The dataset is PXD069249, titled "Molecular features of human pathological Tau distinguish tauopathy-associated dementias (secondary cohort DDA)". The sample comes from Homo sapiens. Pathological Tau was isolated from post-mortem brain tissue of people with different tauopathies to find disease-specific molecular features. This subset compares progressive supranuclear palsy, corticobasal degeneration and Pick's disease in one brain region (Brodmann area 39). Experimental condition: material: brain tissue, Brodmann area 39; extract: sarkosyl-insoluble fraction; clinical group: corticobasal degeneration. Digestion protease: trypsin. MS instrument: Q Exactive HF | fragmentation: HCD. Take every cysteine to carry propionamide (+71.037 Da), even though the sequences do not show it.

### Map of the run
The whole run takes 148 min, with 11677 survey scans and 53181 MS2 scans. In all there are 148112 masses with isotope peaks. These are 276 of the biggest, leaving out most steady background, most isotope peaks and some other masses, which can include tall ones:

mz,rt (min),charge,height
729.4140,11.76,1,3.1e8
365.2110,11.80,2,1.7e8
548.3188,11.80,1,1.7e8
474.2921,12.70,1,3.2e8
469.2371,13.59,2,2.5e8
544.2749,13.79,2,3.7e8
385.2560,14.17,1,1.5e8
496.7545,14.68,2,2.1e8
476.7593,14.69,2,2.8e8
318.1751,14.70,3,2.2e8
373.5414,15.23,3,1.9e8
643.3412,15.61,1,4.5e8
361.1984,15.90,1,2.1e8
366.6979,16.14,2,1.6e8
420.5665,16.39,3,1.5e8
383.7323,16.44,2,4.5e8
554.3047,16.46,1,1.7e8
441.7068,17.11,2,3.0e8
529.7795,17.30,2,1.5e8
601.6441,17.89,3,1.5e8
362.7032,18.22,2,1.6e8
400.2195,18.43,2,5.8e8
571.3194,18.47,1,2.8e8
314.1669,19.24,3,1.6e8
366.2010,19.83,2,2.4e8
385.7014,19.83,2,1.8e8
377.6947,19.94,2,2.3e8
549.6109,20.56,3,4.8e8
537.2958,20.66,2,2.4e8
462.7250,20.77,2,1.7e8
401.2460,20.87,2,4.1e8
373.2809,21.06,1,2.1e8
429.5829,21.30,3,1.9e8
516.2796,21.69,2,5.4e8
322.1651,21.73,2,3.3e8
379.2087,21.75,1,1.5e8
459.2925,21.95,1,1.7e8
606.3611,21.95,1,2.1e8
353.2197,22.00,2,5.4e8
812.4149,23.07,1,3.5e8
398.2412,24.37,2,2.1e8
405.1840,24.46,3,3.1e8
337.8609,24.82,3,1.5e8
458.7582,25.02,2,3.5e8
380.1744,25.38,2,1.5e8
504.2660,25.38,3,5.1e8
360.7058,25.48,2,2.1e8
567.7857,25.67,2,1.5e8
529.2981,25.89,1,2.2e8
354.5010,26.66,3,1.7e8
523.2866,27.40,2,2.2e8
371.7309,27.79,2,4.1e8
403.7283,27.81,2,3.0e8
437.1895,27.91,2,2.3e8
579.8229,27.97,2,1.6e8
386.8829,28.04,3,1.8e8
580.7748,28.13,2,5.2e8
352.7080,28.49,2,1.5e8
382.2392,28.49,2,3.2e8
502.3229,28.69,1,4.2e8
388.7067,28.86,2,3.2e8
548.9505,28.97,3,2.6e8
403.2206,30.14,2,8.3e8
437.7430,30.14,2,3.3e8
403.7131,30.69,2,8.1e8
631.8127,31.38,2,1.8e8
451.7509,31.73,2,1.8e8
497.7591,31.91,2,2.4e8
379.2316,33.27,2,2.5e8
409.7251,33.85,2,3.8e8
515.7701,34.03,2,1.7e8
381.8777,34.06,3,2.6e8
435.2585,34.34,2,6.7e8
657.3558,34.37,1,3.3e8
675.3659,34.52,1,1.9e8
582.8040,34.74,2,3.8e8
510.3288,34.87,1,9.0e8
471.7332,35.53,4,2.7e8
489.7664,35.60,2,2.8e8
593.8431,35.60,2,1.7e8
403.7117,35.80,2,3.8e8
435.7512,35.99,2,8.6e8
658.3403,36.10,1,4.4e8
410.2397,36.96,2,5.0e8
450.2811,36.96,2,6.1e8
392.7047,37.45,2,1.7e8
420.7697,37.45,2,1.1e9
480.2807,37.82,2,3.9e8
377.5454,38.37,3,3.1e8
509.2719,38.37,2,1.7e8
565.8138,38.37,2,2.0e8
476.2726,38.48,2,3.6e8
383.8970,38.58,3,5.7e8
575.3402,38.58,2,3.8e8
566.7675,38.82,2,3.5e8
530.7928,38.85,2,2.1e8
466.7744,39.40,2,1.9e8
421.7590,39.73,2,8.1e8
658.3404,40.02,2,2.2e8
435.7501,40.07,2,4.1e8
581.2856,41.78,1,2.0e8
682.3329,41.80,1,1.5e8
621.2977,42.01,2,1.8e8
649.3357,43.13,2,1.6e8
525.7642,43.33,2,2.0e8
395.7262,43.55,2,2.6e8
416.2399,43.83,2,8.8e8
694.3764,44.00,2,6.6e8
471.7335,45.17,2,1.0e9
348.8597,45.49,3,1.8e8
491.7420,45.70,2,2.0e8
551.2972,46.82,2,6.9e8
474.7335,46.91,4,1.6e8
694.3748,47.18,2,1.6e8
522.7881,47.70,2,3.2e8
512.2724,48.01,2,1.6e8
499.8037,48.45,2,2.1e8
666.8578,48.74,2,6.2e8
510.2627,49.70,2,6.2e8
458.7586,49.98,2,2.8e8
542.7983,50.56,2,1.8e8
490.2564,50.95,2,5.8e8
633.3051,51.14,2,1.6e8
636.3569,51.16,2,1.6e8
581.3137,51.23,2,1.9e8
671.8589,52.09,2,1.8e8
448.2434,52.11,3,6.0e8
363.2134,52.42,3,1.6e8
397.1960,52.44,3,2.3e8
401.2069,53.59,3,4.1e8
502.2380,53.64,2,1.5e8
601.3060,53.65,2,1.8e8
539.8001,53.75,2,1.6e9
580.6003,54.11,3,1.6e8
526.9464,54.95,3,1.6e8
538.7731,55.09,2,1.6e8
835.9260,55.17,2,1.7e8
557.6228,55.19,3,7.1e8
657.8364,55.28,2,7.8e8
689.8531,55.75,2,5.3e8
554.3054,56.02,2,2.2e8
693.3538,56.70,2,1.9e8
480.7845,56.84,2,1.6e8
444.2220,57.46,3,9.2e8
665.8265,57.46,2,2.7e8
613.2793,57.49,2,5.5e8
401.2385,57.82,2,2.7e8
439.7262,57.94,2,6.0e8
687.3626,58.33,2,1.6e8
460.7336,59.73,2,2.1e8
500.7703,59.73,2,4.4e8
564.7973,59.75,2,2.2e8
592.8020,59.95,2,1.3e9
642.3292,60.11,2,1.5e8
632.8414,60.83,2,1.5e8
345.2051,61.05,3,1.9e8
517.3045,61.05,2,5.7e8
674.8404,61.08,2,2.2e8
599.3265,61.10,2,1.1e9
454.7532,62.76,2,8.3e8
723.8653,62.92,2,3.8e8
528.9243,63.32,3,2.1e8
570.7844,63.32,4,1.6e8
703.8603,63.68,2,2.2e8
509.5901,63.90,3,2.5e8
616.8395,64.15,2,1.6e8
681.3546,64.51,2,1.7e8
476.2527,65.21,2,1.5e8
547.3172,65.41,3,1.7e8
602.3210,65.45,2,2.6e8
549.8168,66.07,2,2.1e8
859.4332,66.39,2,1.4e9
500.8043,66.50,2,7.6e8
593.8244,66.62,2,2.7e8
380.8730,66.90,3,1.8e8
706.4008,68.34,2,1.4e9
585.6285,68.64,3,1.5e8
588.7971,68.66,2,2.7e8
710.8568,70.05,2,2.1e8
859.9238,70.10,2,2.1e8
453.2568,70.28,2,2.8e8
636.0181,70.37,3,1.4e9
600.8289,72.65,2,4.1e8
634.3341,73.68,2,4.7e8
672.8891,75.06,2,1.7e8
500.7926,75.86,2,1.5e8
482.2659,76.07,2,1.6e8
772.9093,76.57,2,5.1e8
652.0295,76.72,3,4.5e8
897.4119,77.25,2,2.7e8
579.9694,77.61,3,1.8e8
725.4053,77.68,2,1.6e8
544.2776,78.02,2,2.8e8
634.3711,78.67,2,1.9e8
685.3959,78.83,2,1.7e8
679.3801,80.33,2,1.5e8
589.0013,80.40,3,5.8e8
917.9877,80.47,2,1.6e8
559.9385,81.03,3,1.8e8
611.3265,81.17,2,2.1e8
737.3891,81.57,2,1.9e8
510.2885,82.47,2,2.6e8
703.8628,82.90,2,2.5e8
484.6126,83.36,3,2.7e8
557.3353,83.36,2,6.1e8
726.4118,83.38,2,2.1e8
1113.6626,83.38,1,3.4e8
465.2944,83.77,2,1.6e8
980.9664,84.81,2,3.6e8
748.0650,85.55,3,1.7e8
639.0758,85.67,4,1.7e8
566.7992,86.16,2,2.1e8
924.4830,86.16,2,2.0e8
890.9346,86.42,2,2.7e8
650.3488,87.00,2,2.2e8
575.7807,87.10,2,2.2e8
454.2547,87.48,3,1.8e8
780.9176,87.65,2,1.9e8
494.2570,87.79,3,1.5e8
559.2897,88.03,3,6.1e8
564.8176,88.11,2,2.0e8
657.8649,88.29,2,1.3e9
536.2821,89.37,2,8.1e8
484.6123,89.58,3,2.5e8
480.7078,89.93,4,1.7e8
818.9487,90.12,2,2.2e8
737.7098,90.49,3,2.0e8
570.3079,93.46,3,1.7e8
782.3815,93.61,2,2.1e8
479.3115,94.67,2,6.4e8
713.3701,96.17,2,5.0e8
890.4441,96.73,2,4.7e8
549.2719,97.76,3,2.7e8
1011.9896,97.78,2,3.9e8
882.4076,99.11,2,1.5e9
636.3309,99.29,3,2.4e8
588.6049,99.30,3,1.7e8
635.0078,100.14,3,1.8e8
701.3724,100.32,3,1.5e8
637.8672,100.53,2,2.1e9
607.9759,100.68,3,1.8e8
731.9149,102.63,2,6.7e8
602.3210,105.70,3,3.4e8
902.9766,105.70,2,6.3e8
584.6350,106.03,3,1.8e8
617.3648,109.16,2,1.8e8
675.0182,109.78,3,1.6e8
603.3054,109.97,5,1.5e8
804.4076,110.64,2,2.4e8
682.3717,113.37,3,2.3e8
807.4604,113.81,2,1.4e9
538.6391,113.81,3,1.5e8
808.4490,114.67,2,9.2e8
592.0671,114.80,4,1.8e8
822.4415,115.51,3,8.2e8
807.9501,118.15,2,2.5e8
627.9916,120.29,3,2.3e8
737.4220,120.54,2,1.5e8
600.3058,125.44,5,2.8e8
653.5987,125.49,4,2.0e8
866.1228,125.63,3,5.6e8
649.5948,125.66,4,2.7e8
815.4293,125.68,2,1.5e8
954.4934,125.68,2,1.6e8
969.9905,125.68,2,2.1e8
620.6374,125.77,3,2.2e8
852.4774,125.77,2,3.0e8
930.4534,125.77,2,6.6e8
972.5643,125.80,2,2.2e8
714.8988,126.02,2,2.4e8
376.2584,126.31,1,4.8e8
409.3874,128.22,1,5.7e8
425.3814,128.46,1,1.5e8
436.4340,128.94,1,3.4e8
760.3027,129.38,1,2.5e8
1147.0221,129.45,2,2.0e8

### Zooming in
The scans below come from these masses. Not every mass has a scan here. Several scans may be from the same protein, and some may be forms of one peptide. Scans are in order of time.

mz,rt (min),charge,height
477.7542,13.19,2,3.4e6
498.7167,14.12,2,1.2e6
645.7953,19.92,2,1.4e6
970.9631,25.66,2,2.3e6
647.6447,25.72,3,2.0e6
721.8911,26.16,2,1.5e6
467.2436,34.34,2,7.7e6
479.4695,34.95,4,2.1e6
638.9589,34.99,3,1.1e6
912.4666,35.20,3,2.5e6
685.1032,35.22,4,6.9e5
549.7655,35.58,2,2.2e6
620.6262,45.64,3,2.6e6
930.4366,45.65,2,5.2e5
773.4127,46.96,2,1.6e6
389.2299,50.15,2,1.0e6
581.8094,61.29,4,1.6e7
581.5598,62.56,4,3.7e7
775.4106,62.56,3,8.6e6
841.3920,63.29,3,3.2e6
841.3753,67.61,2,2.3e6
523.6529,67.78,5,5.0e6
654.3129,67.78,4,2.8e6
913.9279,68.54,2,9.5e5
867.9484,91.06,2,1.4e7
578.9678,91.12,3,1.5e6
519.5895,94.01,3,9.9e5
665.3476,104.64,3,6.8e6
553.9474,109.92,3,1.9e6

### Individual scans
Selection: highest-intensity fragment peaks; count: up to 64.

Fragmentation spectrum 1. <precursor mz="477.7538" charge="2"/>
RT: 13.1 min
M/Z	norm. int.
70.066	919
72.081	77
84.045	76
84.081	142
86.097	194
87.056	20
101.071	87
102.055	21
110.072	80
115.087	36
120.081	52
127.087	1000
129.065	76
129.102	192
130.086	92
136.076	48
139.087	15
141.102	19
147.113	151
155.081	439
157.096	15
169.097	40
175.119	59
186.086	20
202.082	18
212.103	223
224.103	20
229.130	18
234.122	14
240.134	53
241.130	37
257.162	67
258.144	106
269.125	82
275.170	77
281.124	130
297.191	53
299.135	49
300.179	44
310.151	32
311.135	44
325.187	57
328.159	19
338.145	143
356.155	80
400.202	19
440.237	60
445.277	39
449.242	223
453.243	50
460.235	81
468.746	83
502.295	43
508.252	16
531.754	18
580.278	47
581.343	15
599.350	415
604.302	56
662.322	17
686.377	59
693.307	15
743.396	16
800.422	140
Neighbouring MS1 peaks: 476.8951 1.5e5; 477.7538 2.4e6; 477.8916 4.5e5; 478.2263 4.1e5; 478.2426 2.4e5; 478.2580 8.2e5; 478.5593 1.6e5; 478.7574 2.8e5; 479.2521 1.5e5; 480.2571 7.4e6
Plausible peptides:
1. GPGGSPGGLQK, probability 99%
Protein: Protein phosphatase 1 regulatory subunit 14A (PPP1R14A, Q96A00)
Assignments:
  147.11 y(1)
  275.17 y(2)
  445.28 y(4)
  502.30 y(5)
  599.35 y(6)
  300.18 y(6)++
  686.38 y(7)
  743.40 y(8)
  800.42 y(9)
  449.24 y(10)++
  155.08 b(2)
  212.10 b(3)
  269.13 b(4)
  356.16 b(5)
  129.10 y(1)-H2O
  130.09 y(1)-NH3
  257.16 y(2)-H2O
  258.14 y(2)-NH3
  440.24 y(10)-H2O++
  338.15 b(5)-H2O
  662.32 b(9)-H2O
  127.09 a(2)
  241.13 a(4)
  328.16 a(5)
  468.75 precursor-H2O++
  202.08 int GGS
  299.14 int PGGS
  325.19 int PGGL
  453.24 int PGGLQ
  70.07 P immonium
  84.05 Q-NH3 immonium
  84.08 K-NH3 immonium
  86.10 L/I immonium
  101.07 Q immonium

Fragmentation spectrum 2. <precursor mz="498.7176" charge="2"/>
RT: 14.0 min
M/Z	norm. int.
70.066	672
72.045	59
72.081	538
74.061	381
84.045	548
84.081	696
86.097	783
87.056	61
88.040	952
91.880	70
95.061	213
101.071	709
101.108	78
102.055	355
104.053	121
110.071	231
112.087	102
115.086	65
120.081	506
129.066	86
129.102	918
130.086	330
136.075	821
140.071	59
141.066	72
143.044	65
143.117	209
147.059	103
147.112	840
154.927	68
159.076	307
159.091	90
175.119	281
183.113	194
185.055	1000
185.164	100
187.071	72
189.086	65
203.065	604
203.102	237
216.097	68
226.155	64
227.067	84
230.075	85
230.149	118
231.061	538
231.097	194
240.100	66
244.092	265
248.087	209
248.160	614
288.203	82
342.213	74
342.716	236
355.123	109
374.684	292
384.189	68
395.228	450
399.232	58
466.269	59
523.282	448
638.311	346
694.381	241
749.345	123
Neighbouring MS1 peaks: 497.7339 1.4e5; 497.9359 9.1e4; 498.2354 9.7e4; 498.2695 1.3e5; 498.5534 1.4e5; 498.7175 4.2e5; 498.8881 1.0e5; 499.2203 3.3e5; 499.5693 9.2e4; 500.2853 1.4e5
Plausible peptides:
1. DDQDGAFTK, probability 99%
Protein: Bleomycin hydrolase (BLMH, Q13867)
Assignments:
  147.11 y(1)
  248.16 y(2)
  395.23 y(3)
  466.27 y(4)
  523.28 y(5)
  638.31 y(6)
  231.06 b(2)
  129.10 y(1)-H2O
  130.09 y(1)-NH3
  230.15 y(2)-H2O
  749.35 y(7)-NH3
  374.68 y(7)-H2O++
  88.04 a(1)
  203.07 a(2)
  244.09 int DGA
  74.06 T immonium
  84.05 Q-NH3 immonium
  84.08 K-NH3 immonium
  101.07 Q immonium
  101.11 K immonium
  120.08 F immonium

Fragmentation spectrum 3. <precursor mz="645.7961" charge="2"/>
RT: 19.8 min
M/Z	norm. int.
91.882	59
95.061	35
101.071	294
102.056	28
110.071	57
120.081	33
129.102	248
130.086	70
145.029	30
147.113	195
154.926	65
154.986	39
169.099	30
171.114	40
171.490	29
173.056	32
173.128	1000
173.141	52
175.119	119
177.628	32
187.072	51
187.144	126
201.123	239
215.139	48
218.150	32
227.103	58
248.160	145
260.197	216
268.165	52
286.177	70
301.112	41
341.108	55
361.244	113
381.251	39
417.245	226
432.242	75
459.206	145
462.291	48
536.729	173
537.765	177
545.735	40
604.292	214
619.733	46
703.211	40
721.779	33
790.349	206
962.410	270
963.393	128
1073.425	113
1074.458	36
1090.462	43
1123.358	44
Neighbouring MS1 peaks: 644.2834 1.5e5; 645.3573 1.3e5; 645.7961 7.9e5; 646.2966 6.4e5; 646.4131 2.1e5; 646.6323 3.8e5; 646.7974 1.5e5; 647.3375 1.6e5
Plausible peptides:
1. SIQGDGEGDGDLK, probability 99%
Protein: Beta-soluble NSF attachment protein (NAPB, Q9H115)
Assignments:
  147.11 y(1)
  260.20 y(2)
  432.24 y(4)
  604.29 y(6)
  790.35 y(8)
  962.41 y(10)
  1090.46 y(11)
  545.74 y(11)++
  201.12 b(2)
  129.10 y(1)-H2O
  130.09 y(1)-NH3
  536.73 y(11)-H2O++
  173.13 a(2)
  173.06 int GD
  187.07 int GE
  301.11 int QGD
  101.07 Q immonium
  102.06 E immonium

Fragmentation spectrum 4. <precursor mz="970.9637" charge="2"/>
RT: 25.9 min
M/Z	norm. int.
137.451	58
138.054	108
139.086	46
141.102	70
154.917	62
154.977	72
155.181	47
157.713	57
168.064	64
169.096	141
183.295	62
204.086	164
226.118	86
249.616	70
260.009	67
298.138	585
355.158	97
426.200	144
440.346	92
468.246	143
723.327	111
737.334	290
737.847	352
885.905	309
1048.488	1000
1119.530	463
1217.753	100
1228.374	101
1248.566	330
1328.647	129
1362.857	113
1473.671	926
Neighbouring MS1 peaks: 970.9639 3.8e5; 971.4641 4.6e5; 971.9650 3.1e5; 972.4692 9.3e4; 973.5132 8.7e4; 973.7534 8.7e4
Plausible peptides:
1. VAPAEPQEAPDSTAAGGSASK, probability 90%
Protein: Triokinase/FMN cyclase (TKFC, Q3LXA3)
Assignments:
  1048.49 y(12)
  1119.53 y(13)
  1248.57 y(14)
  1473.67 y(16)
  737.33 y(16)++
  885.91 y(19)++
  468.25 b(5)
  141.10 int AP-CO
  169.10 int AP
  226.12 int PQ
  298.14 int PAE
  355.16 int EPQ
  426.20 int AEPQ

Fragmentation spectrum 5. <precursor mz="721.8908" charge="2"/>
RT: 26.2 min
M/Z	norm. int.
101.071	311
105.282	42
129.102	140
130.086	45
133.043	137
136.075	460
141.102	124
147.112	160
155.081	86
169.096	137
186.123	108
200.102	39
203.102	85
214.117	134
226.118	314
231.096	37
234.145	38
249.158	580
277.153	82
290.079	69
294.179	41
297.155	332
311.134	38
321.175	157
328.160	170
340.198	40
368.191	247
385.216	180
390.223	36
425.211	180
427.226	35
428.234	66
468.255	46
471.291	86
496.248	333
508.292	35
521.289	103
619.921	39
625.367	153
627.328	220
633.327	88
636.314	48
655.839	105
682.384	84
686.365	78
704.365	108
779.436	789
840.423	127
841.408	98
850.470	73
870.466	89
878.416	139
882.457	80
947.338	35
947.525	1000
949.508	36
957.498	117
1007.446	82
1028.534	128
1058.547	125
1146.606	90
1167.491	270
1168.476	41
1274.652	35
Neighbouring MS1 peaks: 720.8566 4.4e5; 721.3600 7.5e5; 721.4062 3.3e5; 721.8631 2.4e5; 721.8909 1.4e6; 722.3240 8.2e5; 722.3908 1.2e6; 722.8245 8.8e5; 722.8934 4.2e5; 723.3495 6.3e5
Plausible peptides:
1. APQAQPAPGPGPAGVK, probability 99%
Protein: Protein bassoon (BSN, Q9UPA5)
Assignments:
  147.11 y(1)
  471.29 y(5)
  625.37 y(7)
  682.38 y(8)
  779.44 y(9)
  390.22 y(9)++
  850.47 y(10)
  947.53 y(11)
  1146.61 y(13)
  686.37 y(15)++
  169.10 b(2)
  297.16 b(3)
  368.19 b(4)
  496.25 b(5)
  129.10 y(1)-H2O
  130.09 y(1)-NH3
  1058.55 y(12)-NH3
  141.10 a(2)
  340.20 a(4)
  468.26 a(5)
  155.08 int PG
  200.10 int QA
  226.12 int PQ
  328.16 int QAQ
  425.21 int PQAQ
  101.07 Q immonium

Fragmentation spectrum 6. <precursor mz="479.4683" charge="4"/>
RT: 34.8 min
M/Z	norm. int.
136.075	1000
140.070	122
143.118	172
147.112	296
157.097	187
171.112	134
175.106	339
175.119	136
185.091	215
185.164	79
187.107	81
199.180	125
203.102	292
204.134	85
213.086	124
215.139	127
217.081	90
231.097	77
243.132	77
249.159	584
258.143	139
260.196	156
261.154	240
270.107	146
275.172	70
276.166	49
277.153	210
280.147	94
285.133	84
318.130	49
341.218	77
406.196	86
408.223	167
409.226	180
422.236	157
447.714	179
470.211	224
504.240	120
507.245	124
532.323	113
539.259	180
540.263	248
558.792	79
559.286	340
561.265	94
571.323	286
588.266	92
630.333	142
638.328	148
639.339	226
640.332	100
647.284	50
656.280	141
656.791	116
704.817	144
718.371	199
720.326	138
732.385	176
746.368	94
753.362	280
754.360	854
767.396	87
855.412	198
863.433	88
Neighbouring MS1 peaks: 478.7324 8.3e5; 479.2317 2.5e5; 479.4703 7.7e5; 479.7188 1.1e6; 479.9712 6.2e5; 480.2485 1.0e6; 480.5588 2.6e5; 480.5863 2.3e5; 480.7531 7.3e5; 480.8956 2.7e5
Plausible peptides:
1. YLETPGDENEHAHFQK, probability 99%
Protein: Amyloid-beta precursor protein (APP, P05067)
Assignments:
  147.11 y(1)
  275.17 y(2)
  422.24 y(3)
  187.11 y(4)+++
  630.33 y(5)
  767.40 y(6)
  656.28 y(11)++
  704.82 y(12)++
  470.21 y(12)+++
  277.15 b(2)
  406.20 b(3)
  507.25 b(4)
  258.14 y(2)-NH3
  561.27 y(9)-H2O++
  647.28 y(11)-H2O++
  249.16 a(2)
  270.11 int PGD
  136.08 Y immonium

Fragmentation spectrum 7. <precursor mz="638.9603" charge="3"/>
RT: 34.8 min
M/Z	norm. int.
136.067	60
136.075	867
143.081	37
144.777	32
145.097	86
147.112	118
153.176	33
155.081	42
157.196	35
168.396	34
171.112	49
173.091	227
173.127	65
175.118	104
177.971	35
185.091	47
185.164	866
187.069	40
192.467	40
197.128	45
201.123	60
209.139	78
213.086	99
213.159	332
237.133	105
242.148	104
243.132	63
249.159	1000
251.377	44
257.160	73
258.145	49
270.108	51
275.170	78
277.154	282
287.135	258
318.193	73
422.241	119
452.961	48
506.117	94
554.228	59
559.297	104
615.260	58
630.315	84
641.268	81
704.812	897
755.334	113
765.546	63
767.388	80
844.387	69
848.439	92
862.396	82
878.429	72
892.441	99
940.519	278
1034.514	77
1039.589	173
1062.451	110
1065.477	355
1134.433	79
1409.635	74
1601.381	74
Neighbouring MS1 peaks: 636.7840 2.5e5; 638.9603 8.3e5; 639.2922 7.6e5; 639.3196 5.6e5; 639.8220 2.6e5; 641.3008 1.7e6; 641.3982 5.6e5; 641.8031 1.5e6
Same neutral mass as scan 6, at another charge and at about the same time. Recurring here: scan 6's b(2), y(1), y(2), y(3), y(6) and y(12)++.
Plausible peptides:
1. YLETPGDENEHAHFQK, probability 99%
Protein: Amyloid-beta precursor protein (APP, P05067)
Assignments:
  147.11 y(1)
  275.17 y(2)
  422.24 y(3)
  559.30 y(4)
  767.39 y(6)
  704.81 y(12)++
  755.33 y(13)++
  277.15 b(2)
  257.16 y(2)-H2O
  258.15 y(2)-NH3
  878.43 y(7)-H2O
  249.16 a(2)
  155.08 int PG
  243.13 int LE
  270.11 int PGD
  136.08 Y immonium

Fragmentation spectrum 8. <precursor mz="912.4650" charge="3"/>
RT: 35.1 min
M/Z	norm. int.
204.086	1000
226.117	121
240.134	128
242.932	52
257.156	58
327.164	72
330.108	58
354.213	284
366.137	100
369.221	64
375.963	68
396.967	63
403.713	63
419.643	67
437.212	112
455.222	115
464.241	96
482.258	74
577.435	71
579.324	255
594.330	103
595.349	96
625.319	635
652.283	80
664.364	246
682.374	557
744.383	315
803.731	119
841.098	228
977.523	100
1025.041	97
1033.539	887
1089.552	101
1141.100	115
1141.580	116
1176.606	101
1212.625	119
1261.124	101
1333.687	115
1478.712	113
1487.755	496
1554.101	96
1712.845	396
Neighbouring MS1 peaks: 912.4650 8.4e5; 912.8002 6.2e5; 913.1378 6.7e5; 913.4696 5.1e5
Plausible peptides:
1. GSAPAASQPAGKPQPGPSTATGPQPAGPPR, probability 90%
Protein: Protein bassoon (BSN, Q9UPA5)
Assignments:
  369.22 y(3)
  594.33 y(6)
  977.52 y(10)
  1333.69 y(14)
  1487.76 y(16)
  744.38 y(16)++
  1712.85 y(18)
  1033.54 y(22)++
  1141.10 y(24)++
  1176.61 y(25)++
  455.22 b(6)
  1025.04 y(22)-NH3++
  437.21 b(6)-H2O
  226.12 int PAG
  240.13 int APA
  327.16 int SAPA
  354.21 int KPQ
  579.32 int PAGKPQ

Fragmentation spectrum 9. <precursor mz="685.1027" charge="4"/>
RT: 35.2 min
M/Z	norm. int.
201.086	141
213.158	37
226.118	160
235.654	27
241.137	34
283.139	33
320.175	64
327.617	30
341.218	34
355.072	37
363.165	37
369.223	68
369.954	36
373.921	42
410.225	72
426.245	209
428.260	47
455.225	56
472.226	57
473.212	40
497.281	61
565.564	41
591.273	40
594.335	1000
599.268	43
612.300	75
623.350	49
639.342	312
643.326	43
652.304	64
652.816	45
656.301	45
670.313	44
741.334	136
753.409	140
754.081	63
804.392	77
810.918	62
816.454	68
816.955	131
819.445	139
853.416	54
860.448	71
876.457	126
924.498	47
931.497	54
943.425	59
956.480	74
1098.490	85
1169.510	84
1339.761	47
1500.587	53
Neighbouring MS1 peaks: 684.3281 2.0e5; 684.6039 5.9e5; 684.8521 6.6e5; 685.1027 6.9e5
Plausible peptides:
1. GSAPAASQPAGKPQPGPSTATGPQPAGPPR selected as M+2, probability 90%
Protein: Protein bassoon (BSN, Q9UPA5)
Assignments:
  369.22 y(3)
  426.25 y(4)
  497.28 y(5)
  594.34 y(6)
  819.45 y(8)
  410.23 y(8)++
  455.23 b(6)
  670.31 b(8)
  652.30 b(8)-H2O
  226.12 int PAG
  283.14 int QPG

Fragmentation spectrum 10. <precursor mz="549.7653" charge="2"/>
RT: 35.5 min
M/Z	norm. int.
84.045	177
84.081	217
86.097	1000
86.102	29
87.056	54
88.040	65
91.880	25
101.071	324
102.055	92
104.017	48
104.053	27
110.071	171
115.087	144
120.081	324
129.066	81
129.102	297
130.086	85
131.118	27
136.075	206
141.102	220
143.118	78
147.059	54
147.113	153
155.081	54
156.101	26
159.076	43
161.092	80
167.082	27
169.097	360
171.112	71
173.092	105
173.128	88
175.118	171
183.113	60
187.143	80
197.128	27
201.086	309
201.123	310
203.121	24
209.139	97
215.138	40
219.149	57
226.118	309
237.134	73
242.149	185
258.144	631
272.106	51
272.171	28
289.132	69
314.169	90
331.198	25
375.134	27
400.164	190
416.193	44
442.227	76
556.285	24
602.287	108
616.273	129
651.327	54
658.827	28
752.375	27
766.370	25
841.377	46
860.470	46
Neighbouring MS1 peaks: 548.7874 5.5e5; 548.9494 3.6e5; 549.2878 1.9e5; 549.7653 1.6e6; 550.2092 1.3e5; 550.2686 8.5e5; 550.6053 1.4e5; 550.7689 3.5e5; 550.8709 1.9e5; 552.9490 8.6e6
Plausible peptides:
1. AELQCPQPAA, probability 99%
Protein: Complement C3 (C3, P01024)
Assignments:
  161.09 y(2)
  258.14 y(3)
  201.09 b(2)
  314.17 b(3)
  442.23 b(4)
  616.27 b(5)
  841.38 b(7)
  173.09 a(2)
  400.16 int QCP
  416.19 int LQC
  84.05 E-H2O immonium
  86.10 L/I immonium
  101.07 Q immonium
  102.06 E immonium

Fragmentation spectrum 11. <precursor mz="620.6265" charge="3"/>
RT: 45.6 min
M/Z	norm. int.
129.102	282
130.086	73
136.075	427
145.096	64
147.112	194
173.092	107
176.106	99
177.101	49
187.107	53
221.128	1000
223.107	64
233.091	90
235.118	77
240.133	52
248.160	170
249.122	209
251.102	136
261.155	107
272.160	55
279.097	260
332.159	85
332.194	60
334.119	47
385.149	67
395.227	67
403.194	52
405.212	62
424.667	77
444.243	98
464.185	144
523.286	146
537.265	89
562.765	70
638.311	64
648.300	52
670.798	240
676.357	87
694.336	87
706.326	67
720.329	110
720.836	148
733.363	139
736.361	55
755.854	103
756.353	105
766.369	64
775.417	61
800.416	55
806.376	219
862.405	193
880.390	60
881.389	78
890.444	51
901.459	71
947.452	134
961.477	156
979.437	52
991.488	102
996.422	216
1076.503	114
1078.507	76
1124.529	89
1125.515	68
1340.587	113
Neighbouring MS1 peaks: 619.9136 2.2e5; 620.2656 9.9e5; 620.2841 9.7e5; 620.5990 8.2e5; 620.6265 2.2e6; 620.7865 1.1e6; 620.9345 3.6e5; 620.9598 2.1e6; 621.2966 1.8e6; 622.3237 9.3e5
Compared with scan 2, the neutral mass is about 863.44 Da heavier. Recurring here: that scan's y(1), y(2), y(3), y(5) and y(6).
Plausible peptides:
1. TFTAVSEKDDQDGAFTK, probability 99%
Protein: Bleomycin hydrolase (BLMH, Q13867)
Assignments:
  147.11 y(1)
  248.16 y(2)
  395.23 y(3)
  523.29 y(5)
  638.31 y(6)
  766.37 y(7)
  881.39 y(8)
  996.42 y(9)
  562.77 y(10)++
  1340.59 y(12)
  670.80 y(12)++
  720.33 y(13)++
  755.85 y(14)++
  806.38 y(15)++
  249.12 b(2)
  129.10 y(1)-H2O
  130.09 y(1)-NH3
  332.16 b(3)-H2O
  403.19 b(4)-H2O
  221.13 a(2)
  145.10 int TA-CO
  173.09 int TA
  187.11 int VS
  272.16 int TAV
  444.24 int VSEK
  720.84 y(13)++ isotope
  756.35 y(14)++ isotope

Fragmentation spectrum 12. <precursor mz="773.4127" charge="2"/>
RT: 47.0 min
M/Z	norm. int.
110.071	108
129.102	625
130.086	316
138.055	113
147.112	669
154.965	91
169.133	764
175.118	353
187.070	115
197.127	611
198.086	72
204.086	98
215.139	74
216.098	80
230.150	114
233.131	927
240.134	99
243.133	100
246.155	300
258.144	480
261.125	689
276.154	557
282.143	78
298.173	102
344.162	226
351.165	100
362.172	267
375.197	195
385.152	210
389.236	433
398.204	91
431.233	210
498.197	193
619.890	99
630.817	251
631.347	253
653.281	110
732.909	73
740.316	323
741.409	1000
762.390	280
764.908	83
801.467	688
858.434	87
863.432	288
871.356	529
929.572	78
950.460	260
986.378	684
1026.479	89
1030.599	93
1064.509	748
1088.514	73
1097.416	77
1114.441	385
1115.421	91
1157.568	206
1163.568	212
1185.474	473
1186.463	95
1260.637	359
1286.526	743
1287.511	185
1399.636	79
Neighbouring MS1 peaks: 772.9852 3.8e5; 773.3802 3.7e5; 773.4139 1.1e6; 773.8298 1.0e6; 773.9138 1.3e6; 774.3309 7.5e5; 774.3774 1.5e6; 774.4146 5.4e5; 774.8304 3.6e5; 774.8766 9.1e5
Plausible peptides:
1. (pyro)-QVASM(ox)TKPTTIIEK, probability 99%
Protein: Fatty acid-binding protein, heart (FABP3, P05413)
Assignments:
  147.11 y(1)
  276.15 y(2)
  389.24 y(3)
  801.47 y(7)
  929.57 y(8)
  1030.60 y(9)
  282.14 b(3)
  1157.57 b(11)
  129.10 y(1)-H2O
  130.09 y(1)-NH3
  258.14 y(2)-H2O
  351.17 b(4)-H2O
  498.20 b(5)-H2O
  1026.48 b(10)-H2O
  741.41 precursor-CH4SO++
  764.91 precursor-NH3++
Another precursor seems to contribute: M(ox)LTAQDMSYDEAR, 2+, precursor 773.83. Ions: y(1) 175.12, y(2) 246.16, b(2) 261.13, b(3) 362.17, y(3) 375.20, y(5) 653.28, y(6) 740.32, y(7) 871.36, y(8) 986.38, y(9) 1114.44, y(10) 1185.47, y(11) 1286.53

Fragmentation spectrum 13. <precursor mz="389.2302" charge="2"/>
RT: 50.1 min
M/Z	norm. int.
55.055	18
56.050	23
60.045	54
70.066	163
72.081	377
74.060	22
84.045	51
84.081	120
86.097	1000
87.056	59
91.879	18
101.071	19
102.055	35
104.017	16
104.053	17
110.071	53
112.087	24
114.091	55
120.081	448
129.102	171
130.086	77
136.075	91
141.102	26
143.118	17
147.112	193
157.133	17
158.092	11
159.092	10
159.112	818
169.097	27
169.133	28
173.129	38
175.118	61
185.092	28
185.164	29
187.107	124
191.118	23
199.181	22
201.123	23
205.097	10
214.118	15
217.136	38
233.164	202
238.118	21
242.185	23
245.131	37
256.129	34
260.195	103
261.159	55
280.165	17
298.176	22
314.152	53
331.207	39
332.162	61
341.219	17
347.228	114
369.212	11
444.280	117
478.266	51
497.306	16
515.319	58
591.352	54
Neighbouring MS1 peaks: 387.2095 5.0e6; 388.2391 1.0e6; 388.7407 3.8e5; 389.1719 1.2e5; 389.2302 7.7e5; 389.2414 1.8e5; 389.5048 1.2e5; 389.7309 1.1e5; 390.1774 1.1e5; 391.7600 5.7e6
Plausible peptides:
1. SVLMSLK, probability 99%
Protein: Clathrin light chain B (CLTB, P09497)
Assignments:
  147.11 y(1)
  260.20 y(2)
  347.23 y(3)
  478.27 y(4)
  591.35 y(5)
  187.11 b(2)
  129.10 y(1)-H2O
  130.09 y(1)-NH3
  242.19 y(2)-H2O
  169.10 b(2)-H2O
  60.05 a(1)
  159.11 a(2)
  173.13 int SL-CO
  201.12 int SL
  217.14 int LM-CO
  245.13 int LM
  314.15 int LMS-H2O
  332.16 int LMS
  72.08 V immonium
  84.08 K-NH3 immonium
  86.10 L/I immonium
  104.05 M immonium

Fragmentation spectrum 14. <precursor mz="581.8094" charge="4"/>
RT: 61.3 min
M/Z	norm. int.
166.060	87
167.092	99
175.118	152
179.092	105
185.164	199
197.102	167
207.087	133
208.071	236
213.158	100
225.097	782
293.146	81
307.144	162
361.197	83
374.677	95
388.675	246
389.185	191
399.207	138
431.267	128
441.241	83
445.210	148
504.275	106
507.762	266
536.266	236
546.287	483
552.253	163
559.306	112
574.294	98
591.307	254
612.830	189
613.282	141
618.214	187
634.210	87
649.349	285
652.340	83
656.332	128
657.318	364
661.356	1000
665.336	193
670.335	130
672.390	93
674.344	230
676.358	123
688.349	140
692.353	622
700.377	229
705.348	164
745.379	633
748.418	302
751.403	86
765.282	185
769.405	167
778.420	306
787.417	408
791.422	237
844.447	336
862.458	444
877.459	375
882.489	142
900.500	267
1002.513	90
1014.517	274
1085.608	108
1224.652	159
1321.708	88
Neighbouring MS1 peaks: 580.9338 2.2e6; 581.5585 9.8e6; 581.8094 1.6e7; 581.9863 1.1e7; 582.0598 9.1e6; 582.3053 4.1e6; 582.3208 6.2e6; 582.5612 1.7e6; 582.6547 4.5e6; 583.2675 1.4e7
Plausible peptides: unidentified

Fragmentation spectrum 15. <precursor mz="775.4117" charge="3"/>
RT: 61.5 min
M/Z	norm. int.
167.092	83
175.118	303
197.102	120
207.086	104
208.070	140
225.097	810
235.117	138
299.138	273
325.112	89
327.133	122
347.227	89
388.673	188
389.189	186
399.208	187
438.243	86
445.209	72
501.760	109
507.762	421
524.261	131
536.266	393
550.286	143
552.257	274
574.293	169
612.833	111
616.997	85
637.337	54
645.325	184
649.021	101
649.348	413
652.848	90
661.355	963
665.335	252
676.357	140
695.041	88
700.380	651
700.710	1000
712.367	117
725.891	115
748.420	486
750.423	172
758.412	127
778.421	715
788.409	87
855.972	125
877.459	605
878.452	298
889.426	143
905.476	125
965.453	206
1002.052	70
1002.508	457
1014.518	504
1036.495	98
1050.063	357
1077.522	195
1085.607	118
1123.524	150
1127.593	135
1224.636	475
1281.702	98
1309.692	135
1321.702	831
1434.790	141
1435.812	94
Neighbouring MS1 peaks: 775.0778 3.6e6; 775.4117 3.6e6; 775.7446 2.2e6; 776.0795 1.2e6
Plausible peptides: unknown

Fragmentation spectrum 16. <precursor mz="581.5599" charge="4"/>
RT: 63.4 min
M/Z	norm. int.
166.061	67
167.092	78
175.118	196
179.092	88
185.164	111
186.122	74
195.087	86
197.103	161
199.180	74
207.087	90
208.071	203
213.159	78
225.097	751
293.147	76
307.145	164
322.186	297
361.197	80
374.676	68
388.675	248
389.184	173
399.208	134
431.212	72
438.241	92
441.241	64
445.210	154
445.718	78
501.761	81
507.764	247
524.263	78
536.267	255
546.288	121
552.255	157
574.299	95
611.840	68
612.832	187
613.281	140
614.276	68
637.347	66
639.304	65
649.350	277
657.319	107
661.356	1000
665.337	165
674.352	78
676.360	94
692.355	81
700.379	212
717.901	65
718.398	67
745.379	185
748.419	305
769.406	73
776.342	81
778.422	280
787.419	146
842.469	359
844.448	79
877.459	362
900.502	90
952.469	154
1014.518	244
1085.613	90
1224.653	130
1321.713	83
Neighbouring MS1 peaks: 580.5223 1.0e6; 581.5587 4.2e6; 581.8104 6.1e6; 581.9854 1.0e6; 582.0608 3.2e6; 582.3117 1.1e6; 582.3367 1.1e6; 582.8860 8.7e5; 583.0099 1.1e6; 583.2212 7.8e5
Plausible peptides: no peptide assigned

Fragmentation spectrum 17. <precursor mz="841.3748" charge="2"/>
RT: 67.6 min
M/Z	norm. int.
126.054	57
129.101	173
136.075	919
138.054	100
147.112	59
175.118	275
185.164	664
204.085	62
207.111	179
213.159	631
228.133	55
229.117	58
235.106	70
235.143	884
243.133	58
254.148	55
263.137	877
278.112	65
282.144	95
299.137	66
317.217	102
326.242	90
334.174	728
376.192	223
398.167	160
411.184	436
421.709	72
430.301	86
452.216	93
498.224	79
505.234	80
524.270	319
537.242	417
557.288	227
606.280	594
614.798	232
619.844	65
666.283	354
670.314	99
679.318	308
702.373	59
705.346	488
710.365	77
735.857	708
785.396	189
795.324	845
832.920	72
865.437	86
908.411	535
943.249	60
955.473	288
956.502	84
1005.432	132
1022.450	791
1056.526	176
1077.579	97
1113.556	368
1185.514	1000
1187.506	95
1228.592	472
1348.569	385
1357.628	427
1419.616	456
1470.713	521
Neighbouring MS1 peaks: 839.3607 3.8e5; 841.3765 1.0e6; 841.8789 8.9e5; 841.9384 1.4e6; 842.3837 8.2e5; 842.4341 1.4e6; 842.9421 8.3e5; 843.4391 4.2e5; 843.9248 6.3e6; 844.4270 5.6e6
Plausible peptides:
1. VYAYYNLEESCTR, probability 99%
Protein: Complement C3 (C3, P01024)
Assignments:
  175.12 y(1)
  537.24 y(4)
  666.28 y(5)
  795.32 y(6)
  398.17 y(6)++
  908.41 y(7)
  1022.45 y(8)
  1185.51 y(9)
  1348.57 y(10)
  1419.62 y(11)
  263.14 b(2)
  334.17 b(3)
  1005.43 y(8)-NH3
  235.14 a(2)
  207.11 int YA-CO
  228.13 int NL
  235.11 int YA
  243.13 int LE
  278.11 int YN
  136.08 Y immonium

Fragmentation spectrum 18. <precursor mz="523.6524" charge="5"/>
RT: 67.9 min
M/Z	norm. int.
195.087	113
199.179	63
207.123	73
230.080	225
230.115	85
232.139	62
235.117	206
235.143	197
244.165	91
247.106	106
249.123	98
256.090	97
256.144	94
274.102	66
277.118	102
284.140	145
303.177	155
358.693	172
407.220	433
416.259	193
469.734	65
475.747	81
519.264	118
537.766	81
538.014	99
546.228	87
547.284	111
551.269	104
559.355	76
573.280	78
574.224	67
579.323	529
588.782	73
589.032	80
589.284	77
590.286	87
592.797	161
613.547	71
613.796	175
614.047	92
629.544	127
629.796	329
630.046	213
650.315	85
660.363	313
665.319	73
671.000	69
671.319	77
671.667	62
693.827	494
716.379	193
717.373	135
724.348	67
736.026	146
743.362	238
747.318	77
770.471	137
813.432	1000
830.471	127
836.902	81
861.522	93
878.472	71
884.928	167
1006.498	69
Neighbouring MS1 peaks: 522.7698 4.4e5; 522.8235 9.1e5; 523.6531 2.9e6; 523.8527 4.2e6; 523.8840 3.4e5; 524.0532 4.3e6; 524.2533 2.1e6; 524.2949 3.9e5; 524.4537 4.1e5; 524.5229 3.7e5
Plausible peptides:
1. VYM(ox)GHGGKPWVSDFSHPHYLAGR, probability 99%
Protein: Cytosolic non-specific dipeptidase (CNDP2, Q96KP4)
Assignments:
  232.14 y(2)
  303.18 y(3)
  416.26 y(4)
  579.32 y(5)
  716.38 y(6)
  358.69 y(6)++
  813.43 y(7)
  407.22 y(7)++
  475.75 y(8)++
  519.26 y(9)++
  592.80 y(10)++
  650.32 y(11)++
  693.83 y(12)++
  743.36 y(13)++
  884.93 y(15)++
  590.29 y(15)+++
  671.00 y(18)+++
  235.14 a(2)
  195.09 int GH
  207.12 int HP-CO
  235.12 int HP
  256.14 int PW-CO
  284.14 int PW

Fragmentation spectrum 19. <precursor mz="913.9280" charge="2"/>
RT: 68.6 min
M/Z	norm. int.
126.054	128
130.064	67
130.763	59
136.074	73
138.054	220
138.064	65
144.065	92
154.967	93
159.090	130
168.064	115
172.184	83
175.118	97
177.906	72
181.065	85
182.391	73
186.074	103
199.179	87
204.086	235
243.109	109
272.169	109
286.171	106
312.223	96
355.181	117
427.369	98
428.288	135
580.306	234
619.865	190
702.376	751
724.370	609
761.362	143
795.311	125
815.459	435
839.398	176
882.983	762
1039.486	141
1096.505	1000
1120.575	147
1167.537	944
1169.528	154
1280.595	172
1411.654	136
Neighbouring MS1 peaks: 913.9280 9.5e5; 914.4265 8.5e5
Plausible peptides:
1. WTQMLAGAEDGGPGPSPR, probability 90%
Protein: Multiple epidermal growth factor-like domains protein 8 (MEGF8, Q7Z7M0)
Assignments:
  175.12 y(1)
  272.17 y(2)
  724.37 y(8)
  839.40 y(9)
  1039.49 y(11)
  1096.51 y(12)
  1167.54 y(13)
  1411.65 y(15)
  761.36 y(16)-H2O++
  159.09 W immonium

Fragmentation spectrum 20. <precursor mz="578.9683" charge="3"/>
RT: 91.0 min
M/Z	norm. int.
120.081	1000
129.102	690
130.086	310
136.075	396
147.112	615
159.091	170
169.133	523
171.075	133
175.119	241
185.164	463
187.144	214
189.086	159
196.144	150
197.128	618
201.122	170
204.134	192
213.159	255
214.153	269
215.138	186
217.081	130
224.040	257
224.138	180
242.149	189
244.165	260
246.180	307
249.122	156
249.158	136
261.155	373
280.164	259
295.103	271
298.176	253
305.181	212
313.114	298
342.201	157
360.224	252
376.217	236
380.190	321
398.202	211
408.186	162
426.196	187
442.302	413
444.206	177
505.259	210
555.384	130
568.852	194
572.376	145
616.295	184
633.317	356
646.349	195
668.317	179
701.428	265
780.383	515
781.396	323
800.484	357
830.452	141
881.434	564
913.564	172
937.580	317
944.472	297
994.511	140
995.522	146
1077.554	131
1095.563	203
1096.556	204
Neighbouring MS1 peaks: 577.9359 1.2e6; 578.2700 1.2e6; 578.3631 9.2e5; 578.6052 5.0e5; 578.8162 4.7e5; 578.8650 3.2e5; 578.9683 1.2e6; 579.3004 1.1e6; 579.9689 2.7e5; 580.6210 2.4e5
Plausible peptides:
1. EGGSIPVTLTFQEATGK, probability 99%
Protein: Cytosolic non-specific dipeptidase (CNDP2, Q96KP4)
Assignments:
  147.11 y(1)
  204.13 y(2)
  305.18 y(3)
  376.22 y(4)
  505.26 y(5)
  633.32 y(6)
  780.38 y(7)
  881.43 y(8)
  994.51 y(9)
  1095.56 y(10)
  646.35 y(12)++
  444.21 b(5)
  129.10 y(1)-H2O
  130.09 y(1)-NH3
  616.30 y(6)-NH3
  1077.55 y(10)-H2O
  313.11 b(4)-H2O
  426.20 b(5)-H2O
  280.16 int SIP-H2O
  298.18 int SIP
  120.08 F immonium
  995.52 y(9) isotope

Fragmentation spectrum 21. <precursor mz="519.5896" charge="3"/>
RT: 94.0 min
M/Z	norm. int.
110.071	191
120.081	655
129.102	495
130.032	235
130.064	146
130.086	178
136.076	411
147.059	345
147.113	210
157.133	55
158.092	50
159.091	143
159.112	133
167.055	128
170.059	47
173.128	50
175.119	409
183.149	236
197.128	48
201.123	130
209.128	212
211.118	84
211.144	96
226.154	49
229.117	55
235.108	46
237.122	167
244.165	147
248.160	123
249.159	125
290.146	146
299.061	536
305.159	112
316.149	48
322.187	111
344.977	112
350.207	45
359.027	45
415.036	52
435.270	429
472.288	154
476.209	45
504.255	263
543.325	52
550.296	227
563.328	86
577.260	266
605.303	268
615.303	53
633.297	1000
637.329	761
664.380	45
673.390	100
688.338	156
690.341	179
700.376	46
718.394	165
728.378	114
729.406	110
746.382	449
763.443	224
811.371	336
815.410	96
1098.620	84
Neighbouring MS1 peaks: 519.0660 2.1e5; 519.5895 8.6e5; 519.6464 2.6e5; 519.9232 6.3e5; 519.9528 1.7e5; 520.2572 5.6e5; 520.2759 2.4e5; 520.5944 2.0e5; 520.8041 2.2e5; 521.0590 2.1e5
Plausible peptides:
1. ARFEELCSDLFR, probability 99%
Protein: Heat shock 70 kDa protein 1A (HSPA1A, P0DMV8) (or a close relative)
Assignments:
  175.12 y(1)
  322.19 y(2)
  435.27 y(3)
  550.30 y(4)
  637.33 y(5)
  811.37 y(6)
  504.26 b(4)
  633.30 b(5)
  746.38 b(6)
  158.09 y(1)-NH3
  305.16 y(2)-NH3
  211.12 b(2)-NH3
  605.30 a(5)
  201.12 int DL-CO
  229.12 int DL
  316.15 int SDL
  120.08 F immonium

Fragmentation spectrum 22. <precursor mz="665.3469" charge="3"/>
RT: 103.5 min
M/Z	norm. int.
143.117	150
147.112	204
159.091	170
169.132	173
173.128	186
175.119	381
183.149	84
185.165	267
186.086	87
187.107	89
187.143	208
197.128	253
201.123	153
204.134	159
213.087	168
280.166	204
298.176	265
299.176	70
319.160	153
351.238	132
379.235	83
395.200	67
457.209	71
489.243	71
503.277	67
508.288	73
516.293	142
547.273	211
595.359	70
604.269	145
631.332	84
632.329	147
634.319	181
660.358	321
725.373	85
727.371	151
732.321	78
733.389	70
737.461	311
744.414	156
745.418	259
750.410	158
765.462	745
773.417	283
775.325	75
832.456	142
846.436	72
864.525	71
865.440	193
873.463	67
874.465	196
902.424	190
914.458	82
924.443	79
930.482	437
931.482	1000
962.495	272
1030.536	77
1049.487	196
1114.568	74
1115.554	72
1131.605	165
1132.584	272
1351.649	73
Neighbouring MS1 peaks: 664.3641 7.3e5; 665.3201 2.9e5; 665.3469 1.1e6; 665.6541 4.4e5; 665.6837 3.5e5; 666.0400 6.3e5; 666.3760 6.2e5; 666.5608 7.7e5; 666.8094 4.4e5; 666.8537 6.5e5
Plausible peptides:
1. KVEGTAFVIFGIQDGEQR, probability 95%
Protein: Complement C3 (C3, P01024)
Assignments:
  175.12 y(1)
  489.24 y(4)
  604.27 y(5)
  732.32 y(6)
  902.42 y(8)
  1049.49 y(9)
  631.33 y(11)++
  733.39 b(7)
  832.46 b(8)
  846.44 b(16)++
  1131.61 b(11)-H2O

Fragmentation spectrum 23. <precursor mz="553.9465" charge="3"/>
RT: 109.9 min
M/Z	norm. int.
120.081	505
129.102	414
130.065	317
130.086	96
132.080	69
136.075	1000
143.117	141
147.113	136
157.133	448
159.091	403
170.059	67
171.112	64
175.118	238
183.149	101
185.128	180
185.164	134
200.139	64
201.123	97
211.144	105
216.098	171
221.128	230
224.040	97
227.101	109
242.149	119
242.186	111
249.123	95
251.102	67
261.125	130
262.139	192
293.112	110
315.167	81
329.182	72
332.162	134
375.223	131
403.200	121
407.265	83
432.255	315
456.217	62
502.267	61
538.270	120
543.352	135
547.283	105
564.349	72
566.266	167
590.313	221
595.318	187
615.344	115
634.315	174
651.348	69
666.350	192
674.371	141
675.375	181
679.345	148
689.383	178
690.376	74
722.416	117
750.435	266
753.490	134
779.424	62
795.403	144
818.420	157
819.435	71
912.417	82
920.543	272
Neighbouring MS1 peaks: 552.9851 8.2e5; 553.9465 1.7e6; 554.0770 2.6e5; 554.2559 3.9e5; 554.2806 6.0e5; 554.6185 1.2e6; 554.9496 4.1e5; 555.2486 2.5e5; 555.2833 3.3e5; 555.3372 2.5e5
Plausible peptides:
1. M(ox)LAAYLYEVSQLKD, probability 99%
Protein: Cytosolic non-specific dipeptidase (CNDP2, Q96KP4)
Assignments:
  262.14 y(2)
  375.22 y(3)
  590.31 y(5)
  689.38 y(6)
  818.42 y(7)
  261.13 b(2)
  332.16 b(3)
  403.20 b(4)
  566.27 b(5)
  679.35 b(6)
  502.27 b(5)-CH4SO
  615.34 b(6)-CH4SO
  538.27 a(5)
  651.35 a(6)
  315.17 int VSQ
  329.18 int SQL
  136.08 Y immonium

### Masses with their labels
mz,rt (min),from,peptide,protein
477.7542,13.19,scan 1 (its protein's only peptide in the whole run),GPGGSPGGLQK,PPP1R14A (rests on one peptide)
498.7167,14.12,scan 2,DDQDGAFTK,BLMH
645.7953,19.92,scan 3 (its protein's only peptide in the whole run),SIQGDGEGDGDLK,NAPB (rests on one peptide)
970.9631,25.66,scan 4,VAPAEPQEAPDSTAAGGSASK,TKFC
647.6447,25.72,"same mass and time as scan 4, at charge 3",VAPAEPQEAPDSTAAGGSASK,TKFC
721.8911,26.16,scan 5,APQAQPAPGPGPAGVK,BSN
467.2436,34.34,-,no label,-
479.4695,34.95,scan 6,YLETPGDENEHAHFQK,APP
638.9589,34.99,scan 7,YLETPGDENEHAHFQK,APP
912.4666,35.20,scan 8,GSAPAASQPAGKPQPGPSTATGPQPAGPPR,BSN
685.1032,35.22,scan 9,GSAPAASQPAGKPQPGPSTATGPQPAGPPR selected as M+2,BSN
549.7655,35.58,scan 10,AELQCPQPAA,C3
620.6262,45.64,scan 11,TFTAVSEKDDQDGAFTK,BLMH
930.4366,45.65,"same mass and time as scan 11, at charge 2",TFTAVSEKDDQDGAFTK,BLMH
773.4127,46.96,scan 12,(pyro)-QVASM(ox)TKPTTIIEK,FABP3
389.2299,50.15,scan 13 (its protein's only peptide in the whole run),SVLMSLK,CLTB (rests on one peptide)
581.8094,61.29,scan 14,no label,-
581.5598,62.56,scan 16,no label,-
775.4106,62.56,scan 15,no label,-
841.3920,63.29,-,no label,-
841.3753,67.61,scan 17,VYAYYNLEESCTR,C3
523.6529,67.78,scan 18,VYM(ox)GHGGKPWVSDFSHPHYLAGR,CNDP2
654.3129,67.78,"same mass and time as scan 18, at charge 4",VYM(ox)GHGGKPWVSDFSHPHYLAGR,CNDP2
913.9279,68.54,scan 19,WTQMLAGAEDGGPGPSPR,MEGF8
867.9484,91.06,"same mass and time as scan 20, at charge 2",EGGSIPVTLTFQEATGK,CNDP2
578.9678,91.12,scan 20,EGGSIPVTLTFQEATGK,CNDP2
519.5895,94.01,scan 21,ARFEELCSDLFR,HSPA1A (or a close relative)
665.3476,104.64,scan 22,KVEGTAFVIFGIQDGEQR,C3
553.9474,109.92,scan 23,M(ox)LAAYLYEVSQLKD,CNDP2

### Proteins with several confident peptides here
- Scans 2 and 11: 2 peptides of Bleomycin hydrolase (BLMH, Q13867). These scans cover residues 375-391 of its 455 residues.
- Scans 5, 8 and 9: 2 peptides of Protein bassoon (BSN, Q9UPA5). These scans cover residues 3809-3838 and 3857-3872 of its 3926 residues.
- Scans 10, 17 and 22: 3 peptides of Complement C3 (C3, P01024). These scans cover residues 264-281, 658-667 and 1479-1491 of its 1663 residues.
- Scans 18, 20 and 23: 3 peptides of Cytosolic non-specific dipeptidase (CNDP2, Q96KP4). These scans cover residues 376-398, 414-430 and 462-475 of its 475 residues.